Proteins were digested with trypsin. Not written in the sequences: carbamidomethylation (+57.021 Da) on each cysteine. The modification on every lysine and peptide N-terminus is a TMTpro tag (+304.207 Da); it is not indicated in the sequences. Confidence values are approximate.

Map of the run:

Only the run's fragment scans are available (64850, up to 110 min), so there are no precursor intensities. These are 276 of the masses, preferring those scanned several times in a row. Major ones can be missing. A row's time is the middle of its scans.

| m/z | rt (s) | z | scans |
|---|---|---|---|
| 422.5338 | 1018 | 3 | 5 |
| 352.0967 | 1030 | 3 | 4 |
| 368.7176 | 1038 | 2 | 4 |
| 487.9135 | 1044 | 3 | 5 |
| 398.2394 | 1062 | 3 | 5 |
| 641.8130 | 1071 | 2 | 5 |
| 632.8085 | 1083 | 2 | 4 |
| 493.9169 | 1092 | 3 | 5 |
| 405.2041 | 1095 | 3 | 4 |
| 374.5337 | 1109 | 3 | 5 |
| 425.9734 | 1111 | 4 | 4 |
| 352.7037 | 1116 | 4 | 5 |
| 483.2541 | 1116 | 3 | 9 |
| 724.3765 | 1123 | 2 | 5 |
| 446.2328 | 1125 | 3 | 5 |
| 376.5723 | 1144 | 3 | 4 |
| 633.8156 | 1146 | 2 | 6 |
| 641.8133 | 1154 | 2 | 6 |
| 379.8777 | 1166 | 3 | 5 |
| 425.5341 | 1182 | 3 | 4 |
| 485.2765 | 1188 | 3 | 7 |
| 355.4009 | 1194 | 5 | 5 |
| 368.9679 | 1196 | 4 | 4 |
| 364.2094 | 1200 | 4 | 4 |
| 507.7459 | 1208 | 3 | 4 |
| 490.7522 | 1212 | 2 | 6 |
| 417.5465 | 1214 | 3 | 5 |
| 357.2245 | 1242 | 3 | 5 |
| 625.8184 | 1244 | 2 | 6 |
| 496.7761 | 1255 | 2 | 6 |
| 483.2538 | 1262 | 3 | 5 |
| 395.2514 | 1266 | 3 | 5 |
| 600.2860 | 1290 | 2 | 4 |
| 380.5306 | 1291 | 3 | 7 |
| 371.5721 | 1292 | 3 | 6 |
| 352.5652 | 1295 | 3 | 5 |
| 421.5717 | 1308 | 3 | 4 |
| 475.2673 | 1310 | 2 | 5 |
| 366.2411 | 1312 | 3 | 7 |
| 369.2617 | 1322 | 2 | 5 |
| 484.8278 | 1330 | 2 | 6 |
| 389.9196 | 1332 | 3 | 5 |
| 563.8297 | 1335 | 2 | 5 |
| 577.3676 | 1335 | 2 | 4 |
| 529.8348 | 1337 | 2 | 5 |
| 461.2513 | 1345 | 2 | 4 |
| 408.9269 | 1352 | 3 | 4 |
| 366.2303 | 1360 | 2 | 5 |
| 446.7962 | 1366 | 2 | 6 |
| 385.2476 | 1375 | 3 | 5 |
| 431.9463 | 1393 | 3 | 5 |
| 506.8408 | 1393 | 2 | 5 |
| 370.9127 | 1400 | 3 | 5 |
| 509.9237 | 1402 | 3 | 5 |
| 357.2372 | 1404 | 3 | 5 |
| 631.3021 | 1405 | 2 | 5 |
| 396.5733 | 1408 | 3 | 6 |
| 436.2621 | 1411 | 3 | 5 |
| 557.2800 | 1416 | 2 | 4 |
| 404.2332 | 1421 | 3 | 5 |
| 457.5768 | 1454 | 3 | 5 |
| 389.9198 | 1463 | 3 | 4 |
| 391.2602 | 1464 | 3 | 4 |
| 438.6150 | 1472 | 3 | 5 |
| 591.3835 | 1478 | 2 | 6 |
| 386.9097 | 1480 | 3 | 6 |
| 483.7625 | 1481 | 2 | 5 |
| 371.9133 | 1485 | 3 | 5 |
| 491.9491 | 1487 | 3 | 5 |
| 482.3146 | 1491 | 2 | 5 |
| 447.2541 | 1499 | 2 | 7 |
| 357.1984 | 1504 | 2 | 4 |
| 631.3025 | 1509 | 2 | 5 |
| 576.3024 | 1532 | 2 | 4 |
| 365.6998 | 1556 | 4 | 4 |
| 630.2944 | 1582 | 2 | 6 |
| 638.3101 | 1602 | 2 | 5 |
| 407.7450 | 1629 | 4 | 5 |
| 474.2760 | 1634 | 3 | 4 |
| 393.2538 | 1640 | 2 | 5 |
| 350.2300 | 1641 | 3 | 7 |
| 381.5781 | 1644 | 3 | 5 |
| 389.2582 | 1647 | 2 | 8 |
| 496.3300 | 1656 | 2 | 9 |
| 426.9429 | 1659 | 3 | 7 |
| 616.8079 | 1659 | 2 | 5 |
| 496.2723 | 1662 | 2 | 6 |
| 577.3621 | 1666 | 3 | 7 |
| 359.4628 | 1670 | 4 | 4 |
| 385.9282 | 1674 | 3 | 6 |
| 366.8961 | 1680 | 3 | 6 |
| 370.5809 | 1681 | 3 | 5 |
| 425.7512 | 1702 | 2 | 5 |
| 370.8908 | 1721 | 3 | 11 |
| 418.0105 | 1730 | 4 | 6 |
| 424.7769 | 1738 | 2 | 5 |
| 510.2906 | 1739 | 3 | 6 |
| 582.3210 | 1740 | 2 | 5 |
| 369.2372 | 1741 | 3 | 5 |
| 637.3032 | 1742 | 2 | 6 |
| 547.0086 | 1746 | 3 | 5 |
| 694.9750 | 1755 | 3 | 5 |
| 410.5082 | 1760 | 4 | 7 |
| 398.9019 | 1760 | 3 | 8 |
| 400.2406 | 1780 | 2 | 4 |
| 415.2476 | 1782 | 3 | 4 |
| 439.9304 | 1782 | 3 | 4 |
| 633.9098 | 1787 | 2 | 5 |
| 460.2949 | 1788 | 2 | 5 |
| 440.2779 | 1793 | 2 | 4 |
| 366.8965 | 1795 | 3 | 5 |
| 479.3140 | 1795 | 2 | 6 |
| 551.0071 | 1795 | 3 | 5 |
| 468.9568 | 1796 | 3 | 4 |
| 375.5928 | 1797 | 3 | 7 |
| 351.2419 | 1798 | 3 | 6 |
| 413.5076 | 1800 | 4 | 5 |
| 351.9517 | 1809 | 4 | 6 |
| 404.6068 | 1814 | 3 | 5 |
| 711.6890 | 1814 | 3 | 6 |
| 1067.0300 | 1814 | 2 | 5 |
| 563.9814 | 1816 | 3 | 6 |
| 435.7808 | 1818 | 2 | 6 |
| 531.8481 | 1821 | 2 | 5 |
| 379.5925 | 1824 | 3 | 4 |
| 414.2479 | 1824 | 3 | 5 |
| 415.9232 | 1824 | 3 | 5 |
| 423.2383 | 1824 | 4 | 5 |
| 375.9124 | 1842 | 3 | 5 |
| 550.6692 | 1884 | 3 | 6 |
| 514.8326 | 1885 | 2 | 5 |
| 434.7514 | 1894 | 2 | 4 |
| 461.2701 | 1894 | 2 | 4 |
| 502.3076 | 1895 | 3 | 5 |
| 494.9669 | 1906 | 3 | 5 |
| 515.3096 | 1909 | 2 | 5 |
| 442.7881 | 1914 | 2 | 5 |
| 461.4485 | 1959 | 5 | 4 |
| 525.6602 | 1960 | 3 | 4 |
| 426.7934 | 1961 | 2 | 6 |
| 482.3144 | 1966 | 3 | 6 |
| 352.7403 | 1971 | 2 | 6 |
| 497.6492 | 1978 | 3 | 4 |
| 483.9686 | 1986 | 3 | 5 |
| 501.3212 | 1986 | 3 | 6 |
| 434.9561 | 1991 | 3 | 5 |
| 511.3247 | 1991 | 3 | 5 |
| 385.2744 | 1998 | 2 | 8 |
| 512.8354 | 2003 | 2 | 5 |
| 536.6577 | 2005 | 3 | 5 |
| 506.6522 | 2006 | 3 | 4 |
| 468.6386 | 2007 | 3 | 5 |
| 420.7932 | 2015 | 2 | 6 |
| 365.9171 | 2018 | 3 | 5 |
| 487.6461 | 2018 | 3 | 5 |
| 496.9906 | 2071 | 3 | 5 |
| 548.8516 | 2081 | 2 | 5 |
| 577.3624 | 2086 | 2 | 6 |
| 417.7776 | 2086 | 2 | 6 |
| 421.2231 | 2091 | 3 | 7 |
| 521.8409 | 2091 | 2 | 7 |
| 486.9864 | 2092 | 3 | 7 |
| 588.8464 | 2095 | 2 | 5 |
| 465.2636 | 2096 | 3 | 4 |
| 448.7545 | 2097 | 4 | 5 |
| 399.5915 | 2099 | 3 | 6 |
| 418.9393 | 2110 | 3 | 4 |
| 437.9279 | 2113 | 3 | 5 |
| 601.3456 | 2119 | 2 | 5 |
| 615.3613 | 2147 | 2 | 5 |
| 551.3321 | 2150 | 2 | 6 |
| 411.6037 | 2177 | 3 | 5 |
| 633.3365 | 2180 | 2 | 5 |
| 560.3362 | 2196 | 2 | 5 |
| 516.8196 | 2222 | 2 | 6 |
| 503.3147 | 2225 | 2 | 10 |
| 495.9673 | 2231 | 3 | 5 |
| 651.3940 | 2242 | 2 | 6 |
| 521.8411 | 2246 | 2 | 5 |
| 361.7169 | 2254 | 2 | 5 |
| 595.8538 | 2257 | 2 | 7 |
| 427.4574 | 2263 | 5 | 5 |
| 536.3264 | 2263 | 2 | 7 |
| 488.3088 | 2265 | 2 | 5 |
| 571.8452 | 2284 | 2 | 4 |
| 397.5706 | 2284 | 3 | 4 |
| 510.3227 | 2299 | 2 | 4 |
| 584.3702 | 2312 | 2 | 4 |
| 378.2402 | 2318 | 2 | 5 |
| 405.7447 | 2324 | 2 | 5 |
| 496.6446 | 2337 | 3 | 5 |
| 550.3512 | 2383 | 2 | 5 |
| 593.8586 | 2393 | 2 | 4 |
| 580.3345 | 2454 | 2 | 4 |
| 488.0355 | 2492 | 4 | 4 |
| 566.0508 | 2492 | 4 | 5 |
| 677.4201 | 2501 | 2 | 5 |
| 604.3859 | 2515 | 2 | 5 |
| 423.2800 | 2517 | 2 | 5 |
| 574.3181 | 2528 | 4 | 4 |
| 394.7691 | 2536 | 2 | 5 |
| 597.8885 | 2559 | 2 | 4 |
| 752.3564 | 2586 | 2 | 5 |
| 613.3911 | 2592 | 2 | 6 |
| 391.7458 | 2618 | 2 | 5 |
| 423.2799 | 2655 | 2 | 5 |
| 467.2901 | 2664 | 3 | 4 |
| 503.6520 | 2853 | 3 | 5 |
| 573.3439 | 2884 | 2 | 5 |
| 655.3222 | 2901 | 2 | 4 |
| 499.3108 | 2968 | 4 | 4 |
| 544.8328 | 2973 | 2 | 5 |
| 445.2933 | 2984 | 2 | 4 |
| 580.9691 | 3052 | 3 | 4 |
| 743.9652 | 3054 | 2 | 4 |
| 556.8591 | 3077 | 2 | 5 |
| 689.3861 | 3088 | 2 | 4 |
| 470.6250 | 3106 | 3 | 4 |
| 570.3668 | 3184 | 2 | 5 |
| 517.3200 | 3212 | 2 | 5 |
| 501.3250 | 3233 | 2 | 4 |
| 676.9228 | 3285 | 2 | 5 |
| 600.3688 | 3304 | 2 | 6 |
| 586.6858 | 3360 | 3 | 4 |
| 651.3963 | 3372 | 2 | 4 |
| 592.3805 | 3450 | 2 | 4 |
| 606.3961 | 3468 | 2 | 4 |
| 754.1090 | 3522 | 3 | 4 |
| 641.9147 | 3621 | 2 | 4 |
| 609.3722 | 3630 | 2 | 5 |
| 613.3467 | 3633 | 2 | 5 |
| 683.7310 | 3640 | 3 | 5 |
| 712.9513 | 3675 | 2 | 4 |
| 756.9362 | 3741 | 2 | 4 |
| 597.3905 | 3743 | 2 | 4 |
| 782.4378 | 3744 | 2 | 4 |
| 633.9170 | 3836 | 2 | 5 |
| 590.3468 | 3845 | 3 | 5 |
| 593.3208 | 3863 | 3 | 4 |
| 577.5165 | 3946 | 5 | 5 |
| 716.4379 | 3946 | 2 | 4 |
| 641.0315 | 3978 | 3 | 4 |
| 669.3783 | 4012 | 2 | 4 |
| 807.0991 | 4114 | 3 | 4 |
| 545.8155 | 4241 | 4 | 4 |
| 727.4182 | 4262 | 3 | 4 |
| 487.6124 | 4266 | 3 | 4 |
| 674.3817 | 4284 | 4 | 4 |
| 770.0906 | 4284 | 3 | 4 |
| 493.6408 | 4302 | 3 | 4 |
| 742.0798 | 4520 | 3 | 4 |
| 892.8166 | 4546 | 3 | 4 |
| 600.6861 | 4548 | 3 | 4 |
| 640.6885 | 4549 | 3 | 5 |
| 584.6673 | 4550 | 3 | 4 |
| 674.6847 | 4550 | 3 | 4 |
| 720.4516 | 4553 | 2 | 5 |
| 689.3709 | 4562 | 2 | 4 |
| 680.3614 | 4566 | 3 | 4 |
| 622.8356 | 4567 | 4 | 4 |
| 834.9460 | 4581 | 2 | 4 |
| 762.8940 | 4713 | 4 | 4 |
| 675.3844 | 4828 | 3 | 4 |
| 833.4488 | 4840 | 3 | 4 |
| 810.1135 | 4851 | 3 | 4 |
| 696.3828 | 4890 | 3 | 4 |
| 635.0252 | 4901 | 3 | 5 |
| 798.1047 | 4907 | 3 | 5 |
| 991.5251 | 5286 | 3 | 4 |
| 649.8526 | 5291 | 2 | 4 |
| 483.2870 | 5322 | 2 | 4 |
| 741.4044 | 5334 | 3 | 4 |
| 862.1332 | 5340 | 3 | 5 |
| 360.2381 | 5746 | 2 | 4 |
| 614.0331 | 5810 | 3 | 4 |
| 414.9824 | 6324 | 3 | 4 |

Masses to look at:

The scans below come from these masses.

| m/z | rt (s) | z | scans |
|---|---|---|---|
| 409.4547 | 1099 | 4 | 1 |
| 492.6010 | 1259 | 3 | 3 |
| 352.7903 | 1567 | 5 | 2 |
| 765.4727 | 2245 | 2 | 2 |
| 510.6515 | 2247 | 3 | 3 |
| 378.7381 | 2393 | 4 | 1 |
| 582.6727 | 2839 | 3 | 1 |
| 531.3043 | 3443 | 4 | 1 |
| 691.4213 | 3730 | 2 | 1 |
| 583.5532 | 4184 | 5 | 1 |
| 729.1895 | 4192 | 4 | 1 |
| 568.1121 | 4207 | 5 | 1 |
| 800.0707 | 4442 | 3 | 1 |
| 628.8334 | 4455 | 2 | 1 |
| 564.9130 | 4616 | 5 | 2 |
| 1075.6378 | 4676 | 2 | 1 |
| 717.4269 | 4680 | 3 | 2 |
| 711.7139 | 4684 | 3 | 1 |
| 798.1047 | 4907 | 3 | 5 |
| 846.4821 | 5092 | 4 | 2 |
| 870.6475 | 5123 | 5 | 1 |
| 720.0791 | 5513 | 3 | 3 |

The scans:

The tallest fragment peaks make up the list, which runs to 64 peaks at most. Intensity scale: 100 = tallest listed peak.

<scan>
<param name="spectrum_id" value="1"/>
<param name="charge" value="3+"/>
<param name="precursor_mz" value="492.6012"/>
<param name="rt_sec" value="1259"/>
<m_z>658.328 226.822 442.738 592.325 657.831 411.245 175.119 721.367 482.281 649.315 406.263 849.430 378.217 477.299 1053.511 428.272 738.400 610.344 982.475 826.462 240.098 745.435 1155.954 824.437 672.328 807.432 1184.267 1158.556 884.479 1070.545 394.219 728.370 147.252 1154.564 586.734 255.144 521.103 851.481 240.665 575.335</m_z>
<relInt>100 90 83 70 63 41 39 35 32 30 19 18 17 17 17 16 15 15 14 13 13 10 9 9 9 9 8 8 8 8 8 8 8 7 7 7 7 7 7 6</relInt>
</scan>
Assignment: TADEQQAPRR
Chance of being right: 99%
Annotated peaks: 175.12 = y1+, 378.22 = y6++, 406.26 = b1+, 411.25 = y3-NH3+, 428.27 = y3+, 442.74 = y7++, 477.30 = b2+, 482.28 = y4-NH3+, 592.33 = b3+, 610.34 = y5-NH3+, 721.37 = b4+, 738.40 = y6-NH3+, 849.43 = b5+, 982.48 = y8-NH3+, 1053.51 = y9-NH3+

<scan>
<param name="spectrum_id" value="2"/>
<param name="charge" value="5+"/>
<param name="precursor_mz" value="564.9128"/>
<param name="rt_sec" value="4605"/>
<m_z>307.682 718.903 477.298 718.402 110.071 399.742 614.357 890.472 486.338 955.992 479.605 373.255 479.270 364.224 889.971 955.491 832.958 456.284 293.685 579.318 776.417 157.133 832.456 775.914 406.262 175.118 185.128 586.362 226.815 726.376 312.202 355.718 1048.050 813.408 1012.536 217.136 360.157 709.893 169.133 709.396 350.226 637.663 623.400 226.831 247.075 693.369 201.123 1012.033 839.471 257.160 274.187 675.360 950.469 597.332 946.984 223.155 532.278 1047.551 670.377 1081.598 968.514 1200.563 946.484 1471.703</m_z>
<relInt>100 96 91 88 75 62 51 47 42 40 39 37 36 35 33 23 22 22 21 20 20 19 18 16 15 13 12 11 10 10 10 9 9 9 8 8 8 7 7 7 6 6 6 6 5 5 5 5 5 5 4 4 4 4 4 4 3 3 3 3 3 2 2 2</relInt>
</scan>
Assignment: TAHIALMDIDPTRLEESHIVVR
Chance of being right: 99%
Annotated peaks: 110.07 = imm(H), 157.13 = IA-CO internal, 175.12 = y1+, 185.13 = IA internal, 247.08 = MD internal, 257.16 = y2-NH3+, 274.19 = y2+, 307.68 = b3++, 312.20 = y5++, 355.72 = y6++, 360.16 = LMD internal, 364.22 = b4++, 373.26 = y3+, 399.74 = b5++, 406.26 = b1+, 456.28 = b6++, 477.30 = b2+, 479.27 = y12+++, 479.61 = y12+++ isotope, 486.34 = y4+, 579.32 = b8++, 586.36 = a3+, 597.33 = PTRLE internal, 614.36 = b3+, 623.40 = y5+, 693.37 = b10++, 709.40 = y12-H2O++, 709.89 = y12-NH3++, 718.40 = y12++, 718.90 = y12++ isotope, 726.38 = PTRLEE internal, 775.91 = y13++, 776.42 = y13++ isotope, 832.46 = y14++, 832.96 = y14++ isotope, 839.47 = y7+, 889.97 = y15++, 890.47 = y15++ isotope, 946.48 = y16-H2O++, 946.98 = y16-NH3++, 955.49 = y16++, 955.99 = y16++ isotope, 968.51 = y8+, 1012.03 = y17++, 1012.54 = y17++ isotope, 1047.55 = y18++, 1081.60 = y9+

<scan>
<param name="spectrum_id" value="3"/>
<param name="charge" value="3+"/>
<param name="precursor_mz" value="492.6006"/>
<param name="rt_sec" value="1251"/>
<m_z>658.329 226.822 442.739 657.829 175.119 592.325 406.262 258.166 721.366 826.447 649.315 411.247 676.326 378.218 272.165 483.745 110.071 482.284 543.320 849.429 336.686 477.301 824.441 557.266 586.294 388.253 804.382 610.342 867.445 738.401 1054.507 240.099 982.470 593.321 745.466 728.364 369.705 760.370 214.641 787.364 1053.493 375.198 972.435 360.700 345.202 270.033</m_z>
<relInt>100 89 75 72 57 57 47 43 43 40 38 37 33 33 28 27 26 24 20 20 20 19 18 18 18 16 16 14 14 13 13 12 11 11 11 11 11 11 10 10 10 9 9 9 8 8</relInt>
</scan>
The same precursor as scan 1 and at about the same time. Recurring here: that scan's b1+, b2+, b3+, b4+, b5+, y1+, y6++ and y7++.
Assignment: TADEQQAPRR
Chance of being right: 99%
Annotated peaks: 175.12 = y1+, 214.64 = y3++, 369.71 = y6-NH3++, 378.22 = y6++, 406.26 = b1+, 411.25 = y3-NH3+, 442.74 = y7++, 477.30 = b2+, 482.28 = y4-NH3+, 592.33 = b3+, 610.34 = y5-NH3+, 721.37 = b4+, 738.40 = y6-NH3+, 849.43 = b5+, 867.45 = y7-NH3+, 982.47 = y8-NH3+

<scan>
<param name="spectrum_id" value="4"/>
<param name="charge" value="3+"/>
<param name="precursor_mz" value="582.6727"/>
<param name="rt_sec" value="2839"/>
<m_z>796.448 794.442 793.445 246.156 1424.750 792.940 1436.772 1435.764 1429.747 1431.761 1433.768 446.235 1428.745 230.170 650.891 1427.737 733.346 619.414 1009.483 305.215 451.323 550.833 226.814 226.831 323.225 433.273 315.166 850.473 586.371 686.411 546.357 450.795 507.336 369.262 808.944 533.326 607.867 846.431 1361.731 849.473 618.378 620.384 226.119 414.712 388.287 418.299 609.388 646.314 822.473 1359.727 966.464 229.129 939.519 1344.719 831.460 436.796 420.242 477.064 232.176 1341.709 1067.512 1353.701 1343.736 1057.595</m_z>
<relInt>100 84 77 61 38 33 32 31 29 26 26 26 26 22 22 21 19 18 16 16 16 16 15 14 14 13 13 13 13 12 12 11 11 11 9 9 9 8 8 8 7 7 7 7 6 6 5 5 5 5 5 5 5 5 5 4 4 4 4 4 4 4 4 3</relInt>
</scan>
Assignment: KYLSAEAEAR
Chance of being right: 99%
Annotated peaks: 229.13 = y2-NH3+, 246.16 = y2+, 305.22 = whole tag, 369.26 = b1++, 414.71 = y8-H2O++, 446.24 = y4+, 450.80 = b2++, 507.34 = b3++, 586.37 = b5++, 646.31 = y6+, 650.89 = b6++, 686.41 = b7++, 733.35 = y7+, 846.43 = y8+

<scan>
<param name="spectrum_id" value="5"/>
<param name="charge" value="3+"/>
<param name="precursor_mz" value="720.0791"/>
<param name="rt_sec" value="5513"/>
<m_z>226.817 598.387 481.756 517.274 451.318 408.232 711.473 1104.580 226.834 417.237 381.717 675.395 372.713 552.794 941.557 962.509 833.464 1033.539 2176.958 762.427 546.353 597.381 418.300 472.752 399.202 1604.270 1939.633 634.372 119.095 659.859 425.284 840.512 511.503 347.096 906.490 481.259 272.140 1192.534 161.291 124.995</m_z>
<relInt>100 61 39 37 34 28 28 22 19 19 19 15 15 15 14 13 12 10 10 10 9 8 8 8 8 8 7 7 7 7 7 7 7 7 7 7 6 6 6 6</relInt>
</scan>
Assignment: LQESAEAALTEIFK
Chance of being right: 99%
Annotated peaks: 418.30 = b1+, 451.32 = y1+, 546.35 = b2+, 598.39 = y2+, 675.40 = b3+, 711.47 = y3+, 762.43 = b4+, 833.46 = b5+, 840.51 = y4+, 941.56 = y5+, 962.51 = b6+, 1033.54 = b7+, 1104.58 = b8+

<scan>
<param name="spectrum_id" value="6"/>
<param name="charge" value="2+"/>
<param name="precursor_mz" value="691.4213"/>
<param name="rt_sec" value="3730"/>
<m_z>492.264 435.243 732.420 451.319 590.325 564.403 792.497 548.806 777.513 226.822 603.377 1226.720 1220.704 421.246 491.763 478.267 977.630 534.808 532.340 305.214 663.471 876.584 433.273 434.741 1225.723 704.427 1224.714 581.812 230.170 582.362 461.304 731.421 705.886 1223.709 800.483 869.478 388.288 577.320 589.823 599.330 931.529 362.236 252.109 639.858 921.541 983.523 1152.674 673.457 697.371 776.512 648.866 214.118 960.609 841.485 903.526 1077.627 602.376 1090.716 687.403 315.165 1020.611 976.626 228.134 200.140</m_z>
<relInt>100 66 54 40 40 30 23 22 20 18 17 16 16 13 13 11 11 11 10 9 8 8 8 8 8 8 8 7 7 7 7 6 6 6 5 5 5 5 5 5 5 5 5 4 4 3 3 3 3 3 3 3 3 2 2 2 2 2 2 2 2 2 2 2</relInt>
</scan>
Assignment: GVEPLMK
Chance of being right: 90%
Annotated peaks: 305.21 = whole tag, 362.24 = b1+, 451.32 = y1+, 461.30 = b2+, 582.36 = y2+, 687.40 = b4+, 792.50 = y4+, 800.48 = b5+, 903.53 = y5-H2O+, 921.54 = y5+, 931.53 = b6+, 1020.61 = y6+
Probable second peptide in the scan: QVAEHNITVNVLK (3+), giving 532.34 = b2+, 564.40 = y2+, 603.38 = b3+, 663.47 = y3+, 732.42 = b4+, 777.51 = y4+, 869.48 = b5+, 876.58 = y5+, 977.63 = y6+, 983.52 = b6+, 1090.72 = y7+

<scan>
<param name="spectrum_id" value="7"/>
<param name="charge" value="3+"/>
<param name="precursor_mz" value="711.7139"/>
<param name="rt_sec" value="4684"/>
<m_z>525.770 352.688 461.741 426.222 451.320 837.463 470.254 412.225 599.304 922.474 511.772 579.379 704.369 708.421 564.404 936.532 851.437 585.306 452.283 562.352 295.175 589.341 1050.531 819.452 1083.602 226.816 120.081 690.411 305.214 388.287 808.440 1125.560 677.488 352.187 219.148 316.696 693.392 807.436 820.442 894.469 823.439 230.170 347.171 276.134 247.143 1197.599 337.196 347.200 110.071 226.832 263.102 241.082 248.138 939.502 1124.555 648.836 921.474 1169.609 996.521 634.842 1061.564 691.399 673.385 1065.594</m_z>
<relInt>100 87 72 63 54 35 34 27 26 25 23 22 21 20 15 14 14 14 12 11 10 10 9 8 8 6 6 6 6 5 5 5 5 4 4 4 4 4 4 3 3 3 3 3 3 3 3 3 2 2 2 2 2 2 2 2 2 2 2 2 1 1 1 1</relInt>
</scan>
Assignment: FHDFAQFVEEQK
Chance of being right: 99%
Annotated peaks: 110.07 = imm(H), 120.08 = imm(F), 219.15 = FV-CO internal, 247.14 = FV internal, 248.14 = QF-CO internal, 263.10 = DF internal, 276.13 = QF internal, 295.18 = b2++, 305.21 = whole tag, 347.17 = FAQ internal, 352.69 = b3++, 426.22 = b4++, 451.32 = y1+, 452.28 = b1+, 461.74 = b5++, 525.77 = b6++, 562.35 = y2-NH3+, 579.38 = y2+, 589.34 = b2+, 599.30 = b7++, 648.84 = b8++, 690.41 = y3-H2O+, 691.40 = y3-NH3+, 704.37 = b3+, 708.42 = y3+, 819.45 = y4-H2O+, 820.44 = y4-NH3+, 823.44 = a4+, 837.46 = y4+, 851.44 = b4+, 922.47 = b5+, 936.53 = y5+, 1050.53 = b6+, 1065.59 = y6-H2O+, 1083.60 = y6+, 1169.61 = a7+, 1197.60 = b7+
Probable second peptide in the scan: M[Oxidation]QLNSTEISELIK (3+), giving 564.40 = y2+, 677.49 = y3+, 693.39 = b3+, 807.44 = b4+, 894.47 = b5+, 1124.56 = b7+

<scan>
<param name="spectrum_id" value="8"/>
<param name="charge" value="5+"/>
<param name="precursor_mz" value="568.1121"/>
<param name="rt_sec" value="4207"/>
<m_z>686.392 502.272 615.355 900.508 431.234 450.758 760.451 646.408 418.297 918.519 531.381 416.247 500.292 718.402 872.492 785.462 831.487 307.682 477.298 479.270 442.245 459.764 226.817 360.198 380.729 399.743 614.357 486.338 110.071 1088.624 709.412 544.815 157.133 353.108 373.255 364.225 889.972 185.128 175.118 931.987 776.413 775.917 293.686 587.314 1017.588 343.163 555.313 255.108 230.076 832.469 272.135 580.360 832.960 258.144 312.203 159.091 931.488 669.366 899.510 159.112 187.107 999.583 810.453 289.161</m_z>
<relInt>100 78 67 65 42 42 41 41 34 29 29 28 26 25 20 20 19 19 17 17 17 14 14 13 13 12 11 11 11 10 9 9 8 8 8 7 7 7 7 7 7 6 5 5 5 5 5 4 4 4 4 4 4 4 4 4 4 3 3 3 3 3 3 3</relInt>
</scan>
Relative to scan 2, the neutral mass is about 16.00 Da heavier. Shared peaks include that scan's y1+, y3+, y4+, y5++, y12++, y12+++, y13++ and y15++. Moved by the same mass, divided by the ion's charge: scan 2's b8++ to 587.31.
Assignment: TAHIALM[Oxidation]DIDPTRLEESHIVVR
Chance of being right: 99%
Annotated peaks: 110.07 = imm(H), 175.12 = y1+, 307.68 = b3++, 312.20 = y5++, 364.23 = b4++, 373.26 = y3+, 399.74 = b5++, 477.30 = b2+, 479.27 = y12+++, 486.34 = y4+, 555.31 = y14+++, 587.31 = b8++, 614.36 = b3+, 718.40 = y12++, 775.92 = y13++, 776.41 = y13++ isotope, 889.97 = y15++
Probable second peptide in the scan: IIDNASVAIAAANR (3+), giving 289.16 = y2+, 360.20 = y3+, 431.23 = y4+, 502.27 = y5+, 531.38 = b2+, 615.36 = y6+, 646.41 = b3+, 686.39 = y7+, 760.45 = b4+, 785.46 = y8+, 831.49 = b5+, 872.49 = y9+, 918.52 = b6+, 1017.59 = b7+, 1088.62 = b8+

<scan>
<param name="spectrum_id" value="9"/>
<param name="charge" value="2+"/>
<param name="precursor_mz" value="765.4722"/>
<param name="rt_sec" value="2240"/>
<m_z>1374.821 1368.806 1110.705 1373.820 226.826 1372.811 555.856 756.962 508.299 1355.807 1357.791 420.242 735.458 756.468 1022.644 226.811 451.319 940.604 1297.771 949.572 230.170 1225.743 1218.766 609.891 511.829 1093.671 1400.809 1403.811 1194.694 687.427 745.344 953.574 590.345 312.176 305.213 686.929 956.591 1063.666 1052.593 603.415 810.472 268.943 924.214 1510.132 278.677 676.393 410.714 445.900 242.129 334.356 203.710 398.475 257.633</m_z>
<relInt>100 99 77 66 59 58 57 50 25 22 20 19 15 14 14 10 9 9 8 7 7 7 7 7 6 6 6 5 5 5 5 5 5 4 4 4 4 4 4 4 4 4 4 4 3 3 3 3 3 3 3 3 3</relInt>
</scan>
Assignment: DGLKPVHR
Chance of being right: 95%
Annotated peaks: 305.21 = whole tag, 312.18 = y2+, 420.24 = b1+, 508.30 = y4+, 511.83 = b4++, 555.86 = y7++, 590.35 = b3+, 603.42 = GLK internal, 609.89 = b6++, 756.47 = p-H2O++, 756.96 = p-NH3++, 940.60 = y5+, 1022.64 = b4+, 1093.67 = y7-NH3+, 1110.71 = y7+, 1218.77 = b6+, 1355.81 = b7+

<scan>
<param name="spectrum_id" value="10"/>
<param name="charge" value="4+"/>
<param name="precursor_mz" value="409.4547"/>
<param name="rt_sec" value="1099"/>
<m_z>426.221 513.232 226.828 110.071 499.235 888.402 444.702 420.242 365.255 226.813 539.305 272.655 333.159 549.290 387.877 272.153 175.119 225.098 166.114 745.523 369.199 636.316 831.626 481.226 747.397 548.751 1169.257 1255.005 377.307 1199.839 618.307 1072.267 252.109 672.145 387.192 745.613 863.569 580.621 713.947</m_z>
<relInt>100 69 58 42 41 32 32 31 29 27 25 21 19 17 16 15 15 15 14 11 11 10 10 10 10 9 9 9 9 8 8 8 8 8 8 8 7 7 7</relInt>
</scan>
Assignment: DESHDHAIGGHR
Chance of being right: 99%
Annotated peaks: 110.07 = imm(H), 175.12 = y1+, 225.10 = SH internal, 252.11 = GGH internal, 369.20 = y3+, 387.19 = b4++, 420.24 = b1+, 426.22 = y4+, 444.70 = b5++, 513.23 = b6++, 539.31 = y5+, 548.75 = b7++, 549.29 = b2+, 618.31 = b3-H2O+, 636.32 = b3+, 747.40 = y7+, 888.40 = b5+

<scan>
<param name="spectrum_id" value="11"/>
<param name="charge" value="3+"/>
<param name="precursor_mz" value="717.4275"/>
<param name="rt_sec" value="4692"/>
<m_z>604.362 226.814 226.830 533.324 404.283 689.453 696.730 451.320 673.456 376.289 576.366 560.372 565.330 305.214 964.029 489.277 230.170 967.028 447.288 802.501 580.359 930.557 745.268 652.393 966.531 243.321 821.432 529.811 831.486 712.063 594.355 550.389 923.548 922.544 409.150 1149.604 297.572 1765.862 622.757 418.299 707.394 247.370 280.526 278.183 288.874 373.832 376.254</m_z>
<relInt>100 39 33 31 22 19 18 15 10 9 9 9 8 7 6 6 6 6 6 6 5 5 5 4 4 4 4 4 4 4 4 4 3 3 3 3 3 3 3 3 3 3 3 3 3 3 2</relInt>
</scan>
Assignment: AALLEQQAVLSAAEK
Chance of being right: 90%
Annotated peaks: 305.21 = whole tag, 376.25 = b1+, 447.29 = b2+, 451.32 = y1+, 560.37 = b3+, 580.36 = y2+, 673.46 = b4+, 802.50 = b5+, 922.54 = y6+, 923.55 = y6+ isotope, 930.56 = b6+

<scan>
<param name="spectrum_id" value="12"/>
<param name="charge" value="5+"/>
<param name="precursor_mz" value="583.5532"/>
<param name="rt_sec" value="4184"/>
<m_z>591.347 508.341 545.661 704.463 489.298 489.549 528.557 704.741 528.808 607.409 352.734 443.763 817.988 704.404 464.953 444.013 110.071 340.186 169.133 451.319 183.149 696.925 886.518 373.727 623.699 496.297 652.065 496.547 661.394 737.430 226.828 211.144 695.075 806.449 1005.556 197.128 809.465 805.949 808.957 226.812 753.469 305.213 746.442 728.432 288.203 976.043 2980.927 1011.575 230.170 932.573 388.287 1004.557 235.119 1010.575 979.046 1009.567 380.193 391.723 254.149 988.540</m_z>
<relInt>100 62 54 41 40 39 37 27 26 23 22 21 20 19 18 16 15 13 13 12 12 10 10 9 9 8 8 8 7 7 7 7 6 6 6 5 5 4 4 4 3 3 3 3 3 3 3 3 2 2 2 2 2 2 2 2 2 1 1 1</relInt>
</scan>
Assignment: RGLDVKDLEHPIEVPVGK
Chance of being right: 99%
Annotated peaks: 110.07 = imm(H), 169.13 = VP-CO internal, 183.15 = PI-CO internal, 197.13 = VP internal, 211.14 = PI internal, 235.12 = HP internal, 254.15 = PVG internal, 305.21 = whole tag, 340.19 = PIE internal, 352.73 = y4++, 373.73 = b4++, 380.19 = LEH internal, 451.32 = y1+, 464.95 = b7+++, 508.34 = y2+, 545.66 = b9+++, 591.35 = b10+++, 607.41 = y3+, 623.70 = b11+++, 661.39 = b12+++, 696.93 = b7++, 704.40 = b13+++, 704.46 = y4+, 704.74 = b13+++ isotope, 728.43 = b4-H2O+, 737.43 = b14+++, 746.44 = b4+, 753.47 = b8++, 817.99 = b9++, 886.52 = b10++, 932.57 = y6+

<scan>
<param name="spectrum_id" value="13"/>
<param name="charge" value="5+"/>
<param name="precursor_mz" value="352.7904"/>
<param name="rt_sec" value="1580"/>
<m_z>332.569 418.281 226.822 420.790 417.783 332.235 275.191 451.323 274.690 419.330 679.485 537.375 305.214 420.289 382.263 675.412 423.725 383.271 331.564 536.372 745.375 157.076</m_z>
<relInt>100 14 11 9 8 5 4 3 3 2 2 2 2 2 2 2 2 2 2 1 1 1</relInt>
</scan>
Assignment: none found

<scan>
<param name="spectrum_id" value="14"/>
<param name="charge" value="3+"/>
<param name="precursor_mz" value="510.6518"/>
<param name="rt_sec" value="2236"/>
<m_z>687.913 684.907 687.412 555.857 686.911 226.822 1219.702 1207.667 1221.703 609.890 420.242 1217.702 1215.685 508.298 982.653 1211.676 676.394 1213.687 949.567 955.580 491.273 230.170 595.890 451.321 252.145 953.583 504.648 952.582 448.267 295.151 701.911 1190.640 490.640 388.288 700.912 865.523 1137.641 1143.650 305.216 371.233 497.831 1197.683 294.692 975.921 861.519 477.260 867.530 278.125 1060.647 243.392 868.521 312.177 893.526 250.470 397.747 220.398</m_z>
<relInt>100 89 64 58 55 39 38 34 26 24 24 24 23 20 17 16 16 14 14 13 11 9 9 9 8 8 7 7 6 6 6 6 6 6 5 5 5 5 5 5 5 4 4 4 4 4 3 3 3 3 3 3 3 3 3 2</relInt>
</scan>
The same neutral mass as scan 9, in a different charge state and at about the same time. Shared peaks include that scan's b1+, b6++, y2+, y4+ and y7++.
Assignment: DGLKPVHR
Chance of being right: 90%
Annotated peaks: 295.15 = y2-NH3+, 305.22 = whole tag, 312.18 = y2+, 420.24 = b1+, 477.26 = b2+, 491.27 = y4-NH3+, 504.65 = p-H2O+++, 508.30 = y4+, 555.86 = y7++, 609.89 = b6++

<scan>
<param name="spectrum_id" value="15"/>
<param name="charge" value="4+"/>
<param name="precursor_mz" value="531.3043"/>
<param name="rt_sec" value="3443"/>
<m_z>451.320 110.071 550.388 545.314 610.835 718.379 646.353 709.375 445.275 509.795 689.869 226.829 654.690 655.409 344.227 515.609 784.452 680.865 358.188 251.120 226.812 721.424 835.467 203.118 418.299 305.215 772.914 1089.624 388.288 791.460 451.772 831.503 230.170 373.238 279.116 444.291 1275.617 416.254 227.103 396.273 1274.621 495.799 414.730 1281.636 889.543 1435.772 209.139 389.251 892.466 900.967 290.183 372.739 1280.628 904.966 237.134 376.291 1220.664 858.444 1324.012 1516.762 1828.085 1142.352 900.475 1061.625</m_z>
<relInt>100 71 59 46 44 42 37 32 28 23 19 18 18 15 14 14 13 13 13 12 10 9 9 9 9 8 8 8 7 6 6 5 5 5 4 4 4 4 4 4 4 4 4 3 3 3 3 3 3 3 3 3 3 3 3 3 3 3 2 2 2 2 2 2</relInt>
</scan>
Assignment: RISLDEAMASGHVK
Chance of being right: 99%
Annotated peaks: 110.07 = imm(H), 209.14 = HV-CO internal, 237.13 = HV internal, 305.22 = whole tag, 344.23 = y3++, 372.74 = y4++, 416.25 = y5++, 445.28 = b5++, 451.32 = y1+, 451.77 = y6++, 509.80 = b6++, 545.31 = b7++, 550.39 = y2+, 610.84 = b8++, 646.35 = b9++, 680.87 = b10-H2O++, 689.87 = b10++, 709.38 = b11-H2O++, 718.38 = b11++, 831.50 = y5+, 889.54 = b5+, 1061.63 = a7+, 1089.62 = b7+, 1220.66 = b8+

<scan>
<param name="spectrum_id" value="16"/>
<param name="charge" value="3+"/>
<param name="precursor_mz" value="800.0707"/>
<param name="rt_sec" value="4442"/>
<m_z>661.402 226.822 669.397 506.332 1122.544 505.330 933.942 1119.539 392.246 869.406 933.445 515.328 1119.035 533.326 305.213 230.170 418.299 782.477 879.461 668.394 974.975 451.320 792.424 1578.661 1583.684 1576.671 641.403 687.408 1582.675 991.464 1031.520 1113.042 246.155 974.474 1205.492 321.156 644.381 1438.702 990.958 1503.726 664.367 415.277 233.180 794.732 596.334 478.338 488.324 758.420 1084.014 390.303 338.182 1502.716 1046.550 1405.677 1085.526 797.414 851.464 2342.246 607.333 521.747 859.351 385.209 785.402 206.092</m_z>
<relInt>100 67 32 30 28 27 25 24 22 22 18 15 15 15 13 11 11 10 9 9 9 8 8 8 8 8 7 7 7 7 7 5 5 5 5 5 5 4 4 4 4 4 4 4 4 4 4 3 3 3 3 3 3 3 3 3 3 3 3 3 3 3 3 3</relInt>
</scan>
Assignment: IDMQSPNMNMRDPLLYR
Chance of being right: 99%
Annotated peaks: 305.21 = whole tag, 321.16 = y2-NH3+, 338.18 = y2+, 390.30 = a1+, 418.30 = b1+, 505.33 = a2+, 533.33 = b2+, 644.38 = y5-NH3+, 661.40 = y5+, 664.37 = b3+, 758.42 = y6-H2O+, 792.42 = b4+, 851.46 = a5+, 869.41 = b12++, 879.46 = b5+, 933.45 = y15++, 933.94 = y15++ isotope, 974.47 = b14++, 974.98 = b14++ isotope, 990.96 = y16++, 991.46 = y16++ isotope, 1046.55 = y8-NH3+, 1405.68 = y11-NH3+, 1502.72 = y12-NH3+, 1503.73 = y12-NH3+ isotope

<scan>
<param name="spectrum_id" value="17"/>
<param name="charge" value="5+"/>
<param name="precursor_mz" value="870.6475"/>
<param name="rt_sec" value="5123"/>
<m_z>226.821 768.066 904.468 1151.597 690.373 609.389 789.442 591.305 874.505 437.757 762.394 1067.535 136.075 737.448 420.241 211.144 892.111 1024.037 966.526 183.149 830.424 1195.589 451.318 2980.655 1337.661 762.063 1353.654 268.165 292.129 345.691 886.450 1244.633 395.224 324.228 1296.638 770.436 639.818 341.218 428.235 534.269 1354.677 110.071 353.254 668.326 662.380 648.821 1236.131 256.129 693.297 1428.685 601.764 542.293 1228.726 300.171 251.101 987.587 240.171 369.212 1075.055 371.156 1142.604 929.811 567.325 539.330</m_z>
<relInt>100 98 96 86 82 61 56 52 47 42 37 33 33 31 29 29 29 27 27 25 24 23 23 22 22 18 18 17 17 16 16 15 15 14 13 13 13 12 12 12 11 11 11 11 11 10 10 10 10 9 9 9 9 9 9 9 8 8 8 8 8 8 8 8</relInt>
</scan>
Assignment: N[Deamidated]GNVVDYQTGPIIWGEPGTNGQHAFYQLIHQGTK
Chance of being right: 90%
Annotated peaks: 110.07 = imm(H), 136.08 = imm(Y), 183.15 = PI-CO internal, 211.14 = PI internal, 256.13 = TGP internal, 268.17 = GPI internal, 292.13 = YQ internal, 300.17 = IW internal, 324.23 = PII internal, 369.21 = TGPI internal, 420.24 = b1+, 437.76 = y5++, 451.32 = y1+, 567.33 = PIIWG internal, 591.31 = b3+, 609.39 = y3+, 662.38 = a4+, 690.37 = b4+, 737.45 = y4+, 789.44 = b5+, 874.51 = y5+, 886.45 = b6-H2O+, 904.47 = b6+, 966.53 = y14++, 987.59 = y6+, 1067.54 = b7+, 1195.59 = b8+, 1228.73 = y8+, 1296.64 = b9+, 1353.65 = b10+

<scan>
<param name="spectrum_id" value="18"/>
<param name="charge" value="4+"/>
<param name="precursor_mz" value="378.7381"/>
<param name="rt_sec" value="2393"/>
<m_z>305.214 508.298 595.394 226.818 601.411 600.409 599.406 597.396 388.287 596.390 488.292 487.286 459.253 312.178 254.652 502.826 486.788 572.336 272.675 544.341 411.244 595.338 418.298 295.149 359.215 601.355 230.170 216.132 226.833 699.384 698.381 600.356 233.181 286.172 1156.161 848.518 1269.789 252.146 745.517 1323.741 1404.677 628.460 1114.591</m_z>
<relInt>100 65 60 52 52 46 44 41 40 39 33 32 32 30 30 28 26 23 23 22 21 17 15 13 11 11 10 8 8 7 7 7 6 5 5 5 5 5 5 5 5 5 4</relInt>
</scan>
Relative to scan 9, the neutral mass is about 18.01 Da lighter. Recurring here: scan 9's y2+ and y4+. Shifted by that mass, divided by the ion's charge: scan 9's b3+ to 572.34, b4++ to 502.83.
Assignment: D[Dehydrated]GLKPVHR
Chance of being right: 90%
Annotated peaks: 254.65 = y4++, 295.15 = y2-NH3+, 305.21 = whole tag, 312.18 = y2+, 411.24 = y3+, 459.25 = b2+, 502.83 = b4++, 508.30 = y4+, 544.34 = a3+, 572.34 = b3+

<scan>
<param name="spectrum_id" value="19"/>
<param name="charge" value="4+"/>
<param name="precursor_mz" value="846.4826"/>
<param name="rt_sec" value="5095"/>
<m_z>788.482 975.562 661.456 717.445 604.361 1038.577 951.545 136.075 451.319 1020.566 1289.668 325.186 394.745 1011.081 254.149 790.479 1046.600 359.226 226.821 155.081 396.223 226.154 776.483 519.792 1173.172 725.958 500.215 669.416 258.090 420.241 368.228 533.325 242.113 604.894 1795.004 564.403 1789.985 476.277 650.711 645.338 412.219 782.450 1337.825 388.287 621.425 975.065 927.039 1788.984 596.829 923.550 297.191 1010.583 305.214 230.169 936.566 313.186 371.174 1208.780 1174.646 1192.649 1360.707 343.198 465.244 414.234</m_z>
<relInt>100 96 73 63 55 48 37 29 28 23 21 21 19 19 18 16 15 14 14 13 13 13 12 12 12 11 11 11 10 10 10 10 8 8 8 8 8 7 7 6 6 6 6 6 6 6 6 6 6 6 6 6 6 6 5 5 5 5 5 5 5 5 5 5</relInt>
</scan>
Assignment: DLALAYSPGVAAPCLEIEKDPLK
Chance of being right: 99%
Annotated peaks: 136.08 = imm(Y), 155.08 = PG internal, 242.11 = SPG internal, 254.15 = PGV internal, 258.09 = PC internal, 305.21 = whole tag, 325.19 = PGVA internal, 371.17 = PCL internal, 396.22 = PGVAA internal, 420.24 = b1+, 451.32 = y1+, 500.22 = PCLE internal, 533.33 = b2+, 564.40 = y2+, 604.36 = b3+, 604.89 = y5++, 650.71 = y11+++, 661.46 = y3+, 669.42 = y6++, 717.45 = b4+, 725.96 = y7++, 776.48 = y4+, 782.45 = y16+++, 788.48 = b5+, 790.48 = y8++, 923.55 = a6+, 927.04 = y10++, 951.55 = b6+, 975.56 = y11++, 1010.58 = a7+, 1011.08 = y12++, 1020.57 = b7-H2O+, 1038.58 = b7+, 1046.60 = y13++, 1173.17 = y16++, 1174.65 = b9-H2O+, 1192.65 = b9+, 1208.78 = y5+, 1337.83 = y6+

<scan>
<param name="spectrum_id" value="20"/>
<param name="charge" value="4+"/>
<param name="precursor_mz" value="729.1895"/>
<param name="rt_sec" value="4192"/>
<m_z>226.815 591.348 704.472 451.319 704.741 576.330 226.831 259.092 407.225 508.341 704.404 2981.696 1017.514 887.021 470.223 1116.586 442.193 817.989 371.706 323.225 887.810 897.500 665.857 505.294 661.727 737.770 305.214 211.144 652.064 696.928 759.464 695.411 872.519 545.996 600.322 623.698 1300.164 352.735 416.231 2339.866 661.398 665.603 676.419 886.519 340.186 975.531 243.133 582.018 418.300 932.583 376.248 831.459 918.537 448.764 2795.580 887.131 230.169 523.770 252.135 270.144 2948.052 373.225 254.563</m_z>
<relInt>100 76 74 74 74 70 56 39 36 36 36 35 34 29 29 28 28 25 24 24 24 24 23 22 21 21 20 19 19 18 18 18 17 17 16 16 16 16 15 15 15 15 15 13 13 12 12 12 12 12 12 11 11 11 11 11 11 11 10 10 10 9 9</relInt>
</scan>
Same neutral mass as scan 12, at another charge and at about the same time. Shared peaks include scan 12's b10++, b10+++, b11+++, b12+++, b13+++, y1+, y2+ and y4++.
Assignment: RGLDVKDLEHPIEVPVGK
Chance of being right: 99%
Annotated peaks: 305.21 = whole tag, 340.19 = PIE internal, 352.74 = y4++, 451.32 = y1+, 508.34 = y2+, 591.35 = b10+++, 623.70 = b11+++, 661.40 = b12+++, 661.73 = b12+++ isotope, 696.93 = b7++, 704.40 = b13+++, 704.74 = b13+++ isotope, 817.99 = b9++, 886.52 = b10++

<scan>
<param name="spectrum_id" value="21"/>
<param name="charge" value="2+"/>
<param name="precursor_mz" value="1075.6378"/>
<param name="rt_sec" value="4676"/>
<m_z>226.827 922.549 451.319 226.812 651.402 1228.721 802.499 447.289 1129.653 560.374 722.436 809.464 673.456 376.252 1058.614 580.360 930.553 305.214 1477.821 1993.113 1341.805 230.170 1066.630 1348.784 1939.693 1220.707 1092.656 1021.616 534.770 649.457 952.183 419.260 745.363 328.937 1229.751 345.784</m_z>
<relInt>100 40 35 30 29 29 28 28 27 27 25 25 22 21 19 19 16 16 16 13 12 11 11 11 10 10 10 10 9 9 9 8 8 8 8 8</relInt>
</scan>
Same neutral mass as scan 11, in a different charge state and at about the same time. Recurring here: that scan's b2+, b3+, b4+, b5+, b6+, y1+, y2+ and y6+.
Assignment: AALLEQQAVLSAAEK
Chance of being right: 99%
Annotated peaks: 305.21 = whole tag, 376.25 = b1+, 447.29 = b2+, 451.32 = y1+, 560.37 = b3+, 580.36 = y2+, 651.40 = y3+, 673.46 = b4+, 722.44 = y4+, 802.50 = b5+, 809.46 = y5+, 922.55 = y6+, 930.55 = b6+, 1021.62 = y7+, 1058.61 = b7+, 1066.63 = p-H2O++, 1092.66 = y8+, 1129.65 = b8+, 1220.71 = y9+, 1228.72 = b9+, 1341.81 = b10+, 1348.78 = y10+, 1477.82 = y11+

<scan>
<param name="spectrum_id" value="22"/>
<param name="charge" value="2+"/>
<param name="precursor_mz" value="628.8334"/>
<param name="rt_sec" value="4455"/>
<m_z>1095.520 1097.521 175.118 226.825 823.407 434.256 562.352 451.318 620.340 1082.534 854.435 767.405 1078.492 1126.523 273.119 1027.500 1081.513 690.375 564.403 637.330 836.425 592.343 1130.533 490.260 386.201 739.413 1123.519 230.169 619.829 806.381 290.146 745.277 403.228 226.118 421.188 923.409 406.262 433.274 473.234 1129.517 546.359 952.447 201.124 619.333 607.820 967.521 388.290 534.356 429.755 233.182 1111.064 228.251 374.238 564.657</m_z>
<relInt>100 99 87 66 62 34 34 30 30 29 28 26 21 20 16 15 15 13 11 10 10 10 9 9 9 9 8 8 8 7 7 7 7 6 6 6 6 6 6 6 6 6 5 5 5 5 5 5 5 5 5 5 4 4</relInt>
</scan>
Assignment: EWFSLDR
Chance of being right: 99%
Annotated peaks: 175.12 = y1+, 201.12 = SL internal, 273.12 = y2-NH3+, 290.15 = y2+, 386.20 = y3-NH3+, 403.23 = y3+, 406.26 = a1+, 421.19 = WFS internal, 434.26 = b1+, 473.23 = y4-NH3+, 490.26 = y4+, 592.34 = a2+, 619.83 = p-H2O++, 620.34 = b2+, 637.33 = y5+, 739.41 = a3+, 767.41 = b3+, 806.38 = y6-NH3+, 823.41 = y6+, 836.43 = b4-H2O+, 854.44 = b4+, 967.52 = b5+, 1082.53 = b6+

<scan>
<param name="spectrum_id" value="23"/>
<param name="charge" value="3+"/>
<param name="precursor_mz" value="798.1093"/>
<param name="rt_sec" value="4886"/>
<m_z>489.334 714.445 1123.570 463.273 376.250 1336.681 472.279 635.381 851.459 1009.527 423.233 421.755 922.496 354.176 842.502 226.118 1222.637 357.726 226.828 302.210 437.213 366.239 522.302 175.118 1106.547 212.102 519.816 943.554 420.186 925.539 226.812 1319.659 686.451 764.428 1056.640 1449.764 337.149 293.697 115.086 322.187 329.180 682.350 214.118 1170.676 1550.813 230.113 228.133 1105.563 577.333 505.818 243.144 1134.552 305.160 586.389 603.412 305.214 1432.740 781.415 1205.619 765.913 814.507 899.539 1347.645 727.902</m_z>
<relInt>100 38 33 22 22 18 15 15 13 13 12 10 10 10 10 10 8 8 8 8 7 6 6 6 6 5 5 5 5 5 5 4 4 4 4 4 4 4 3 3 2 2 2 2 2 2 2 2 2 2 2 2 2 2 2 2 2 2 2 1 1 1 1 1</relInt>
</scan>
Assignment: ALPQQTLNVNSASELVTFR
Chance of being right: 99%
Annotated peaks: 175.12 = y1+, 212.10 = QT-H2O internal, 214.12 = NV internal, 226.12 = PQ internal, 228.13 = LN internal, 230.11 = QT internal, 305.16 = y2-NH3+, 305.21 = whole tag, 322.19 = y2+, 329.18 = TLN internal, 354.18 = PQQ internal, 376.25 = b1+, 423.23 = y3+, 489.33 = b2+, 522.30 = y4+, 586.39 = b3+, 635.38 = y5+, 682.35 = PQQTLN internal, 686.45 = a4+, 714.45 = b4+, 764.43 = y6+, 814.51 = a5+, 842.50 = b5+, 851.46 = y7+, 922.50 = y8+, 925.54 = b6-H2O+, 943.55 = b6+, 1009.53 = y9+, 1056.64 = b7+, 1105.56 = y10-H2O+, 1106.55 = y10-NH3+, 1123.57 = y10+, 1170.68 = b8+, 1205.62 = y11-NH3+, 1222.64 = y11+, 1319.66 = y12-NH3+, 1336.68 = y12+, 1432.74 = y13-NH3+, 1449.76 = y13+, 1550.81 = y14+

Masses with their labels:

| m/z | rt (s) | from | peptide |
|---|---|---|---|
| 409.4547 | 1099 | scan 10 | DESHDHAIGGHR |
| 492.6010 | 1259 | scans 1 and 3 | TADEQQAPRR |
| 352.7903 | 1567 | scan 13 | not assigned |
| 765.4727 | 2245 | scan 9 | DGLKPVHR |
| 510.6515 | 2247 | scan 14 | DGLKPVHR |
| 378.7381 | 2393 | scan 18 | D[Dehydrated]GLKPVHR |
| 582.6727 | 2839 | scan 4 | KYLSAEAEAR |
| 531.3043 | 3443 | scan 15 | RISLDEAMASGHVK |
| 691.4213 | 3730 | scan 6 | GVEPLMK |
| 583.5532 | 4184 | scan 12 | RGLDVKDLEHPIEVPVGK |
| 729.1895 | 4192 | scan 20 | RGLDVKDLEHPIEVPVGK |
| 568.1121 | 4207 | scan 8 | TAHIALM[Oxidation]DIDPTRLEESHIVVR |
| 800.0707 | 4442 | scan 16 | IDMQSPNMNMRDPLLYR |
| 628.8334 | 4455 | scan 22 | EWFSLDR |
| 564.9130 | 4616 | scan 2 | TAHIALMDIDPTRLEESHIVVR |
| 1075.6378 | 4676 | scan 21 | AALLEQQAVLSAAEK |
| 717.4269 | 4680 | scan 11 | AALLEQQAVLSAAEK |
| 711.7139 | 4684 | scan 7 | FHDFAQFVEEQK |
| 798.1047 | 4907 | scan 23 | ALPQQTLNVNSASELVTFR |
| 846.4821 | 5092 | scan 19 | DLALAYSPGVAAPCLEIEKDPLK |
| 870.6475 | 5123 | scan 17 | N[Deamidated]GNVVDYQTGPIIWGEPGTNGQHAFYQLIHQGTK |
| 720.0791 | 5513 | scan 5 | LQESAEAALTEIFK |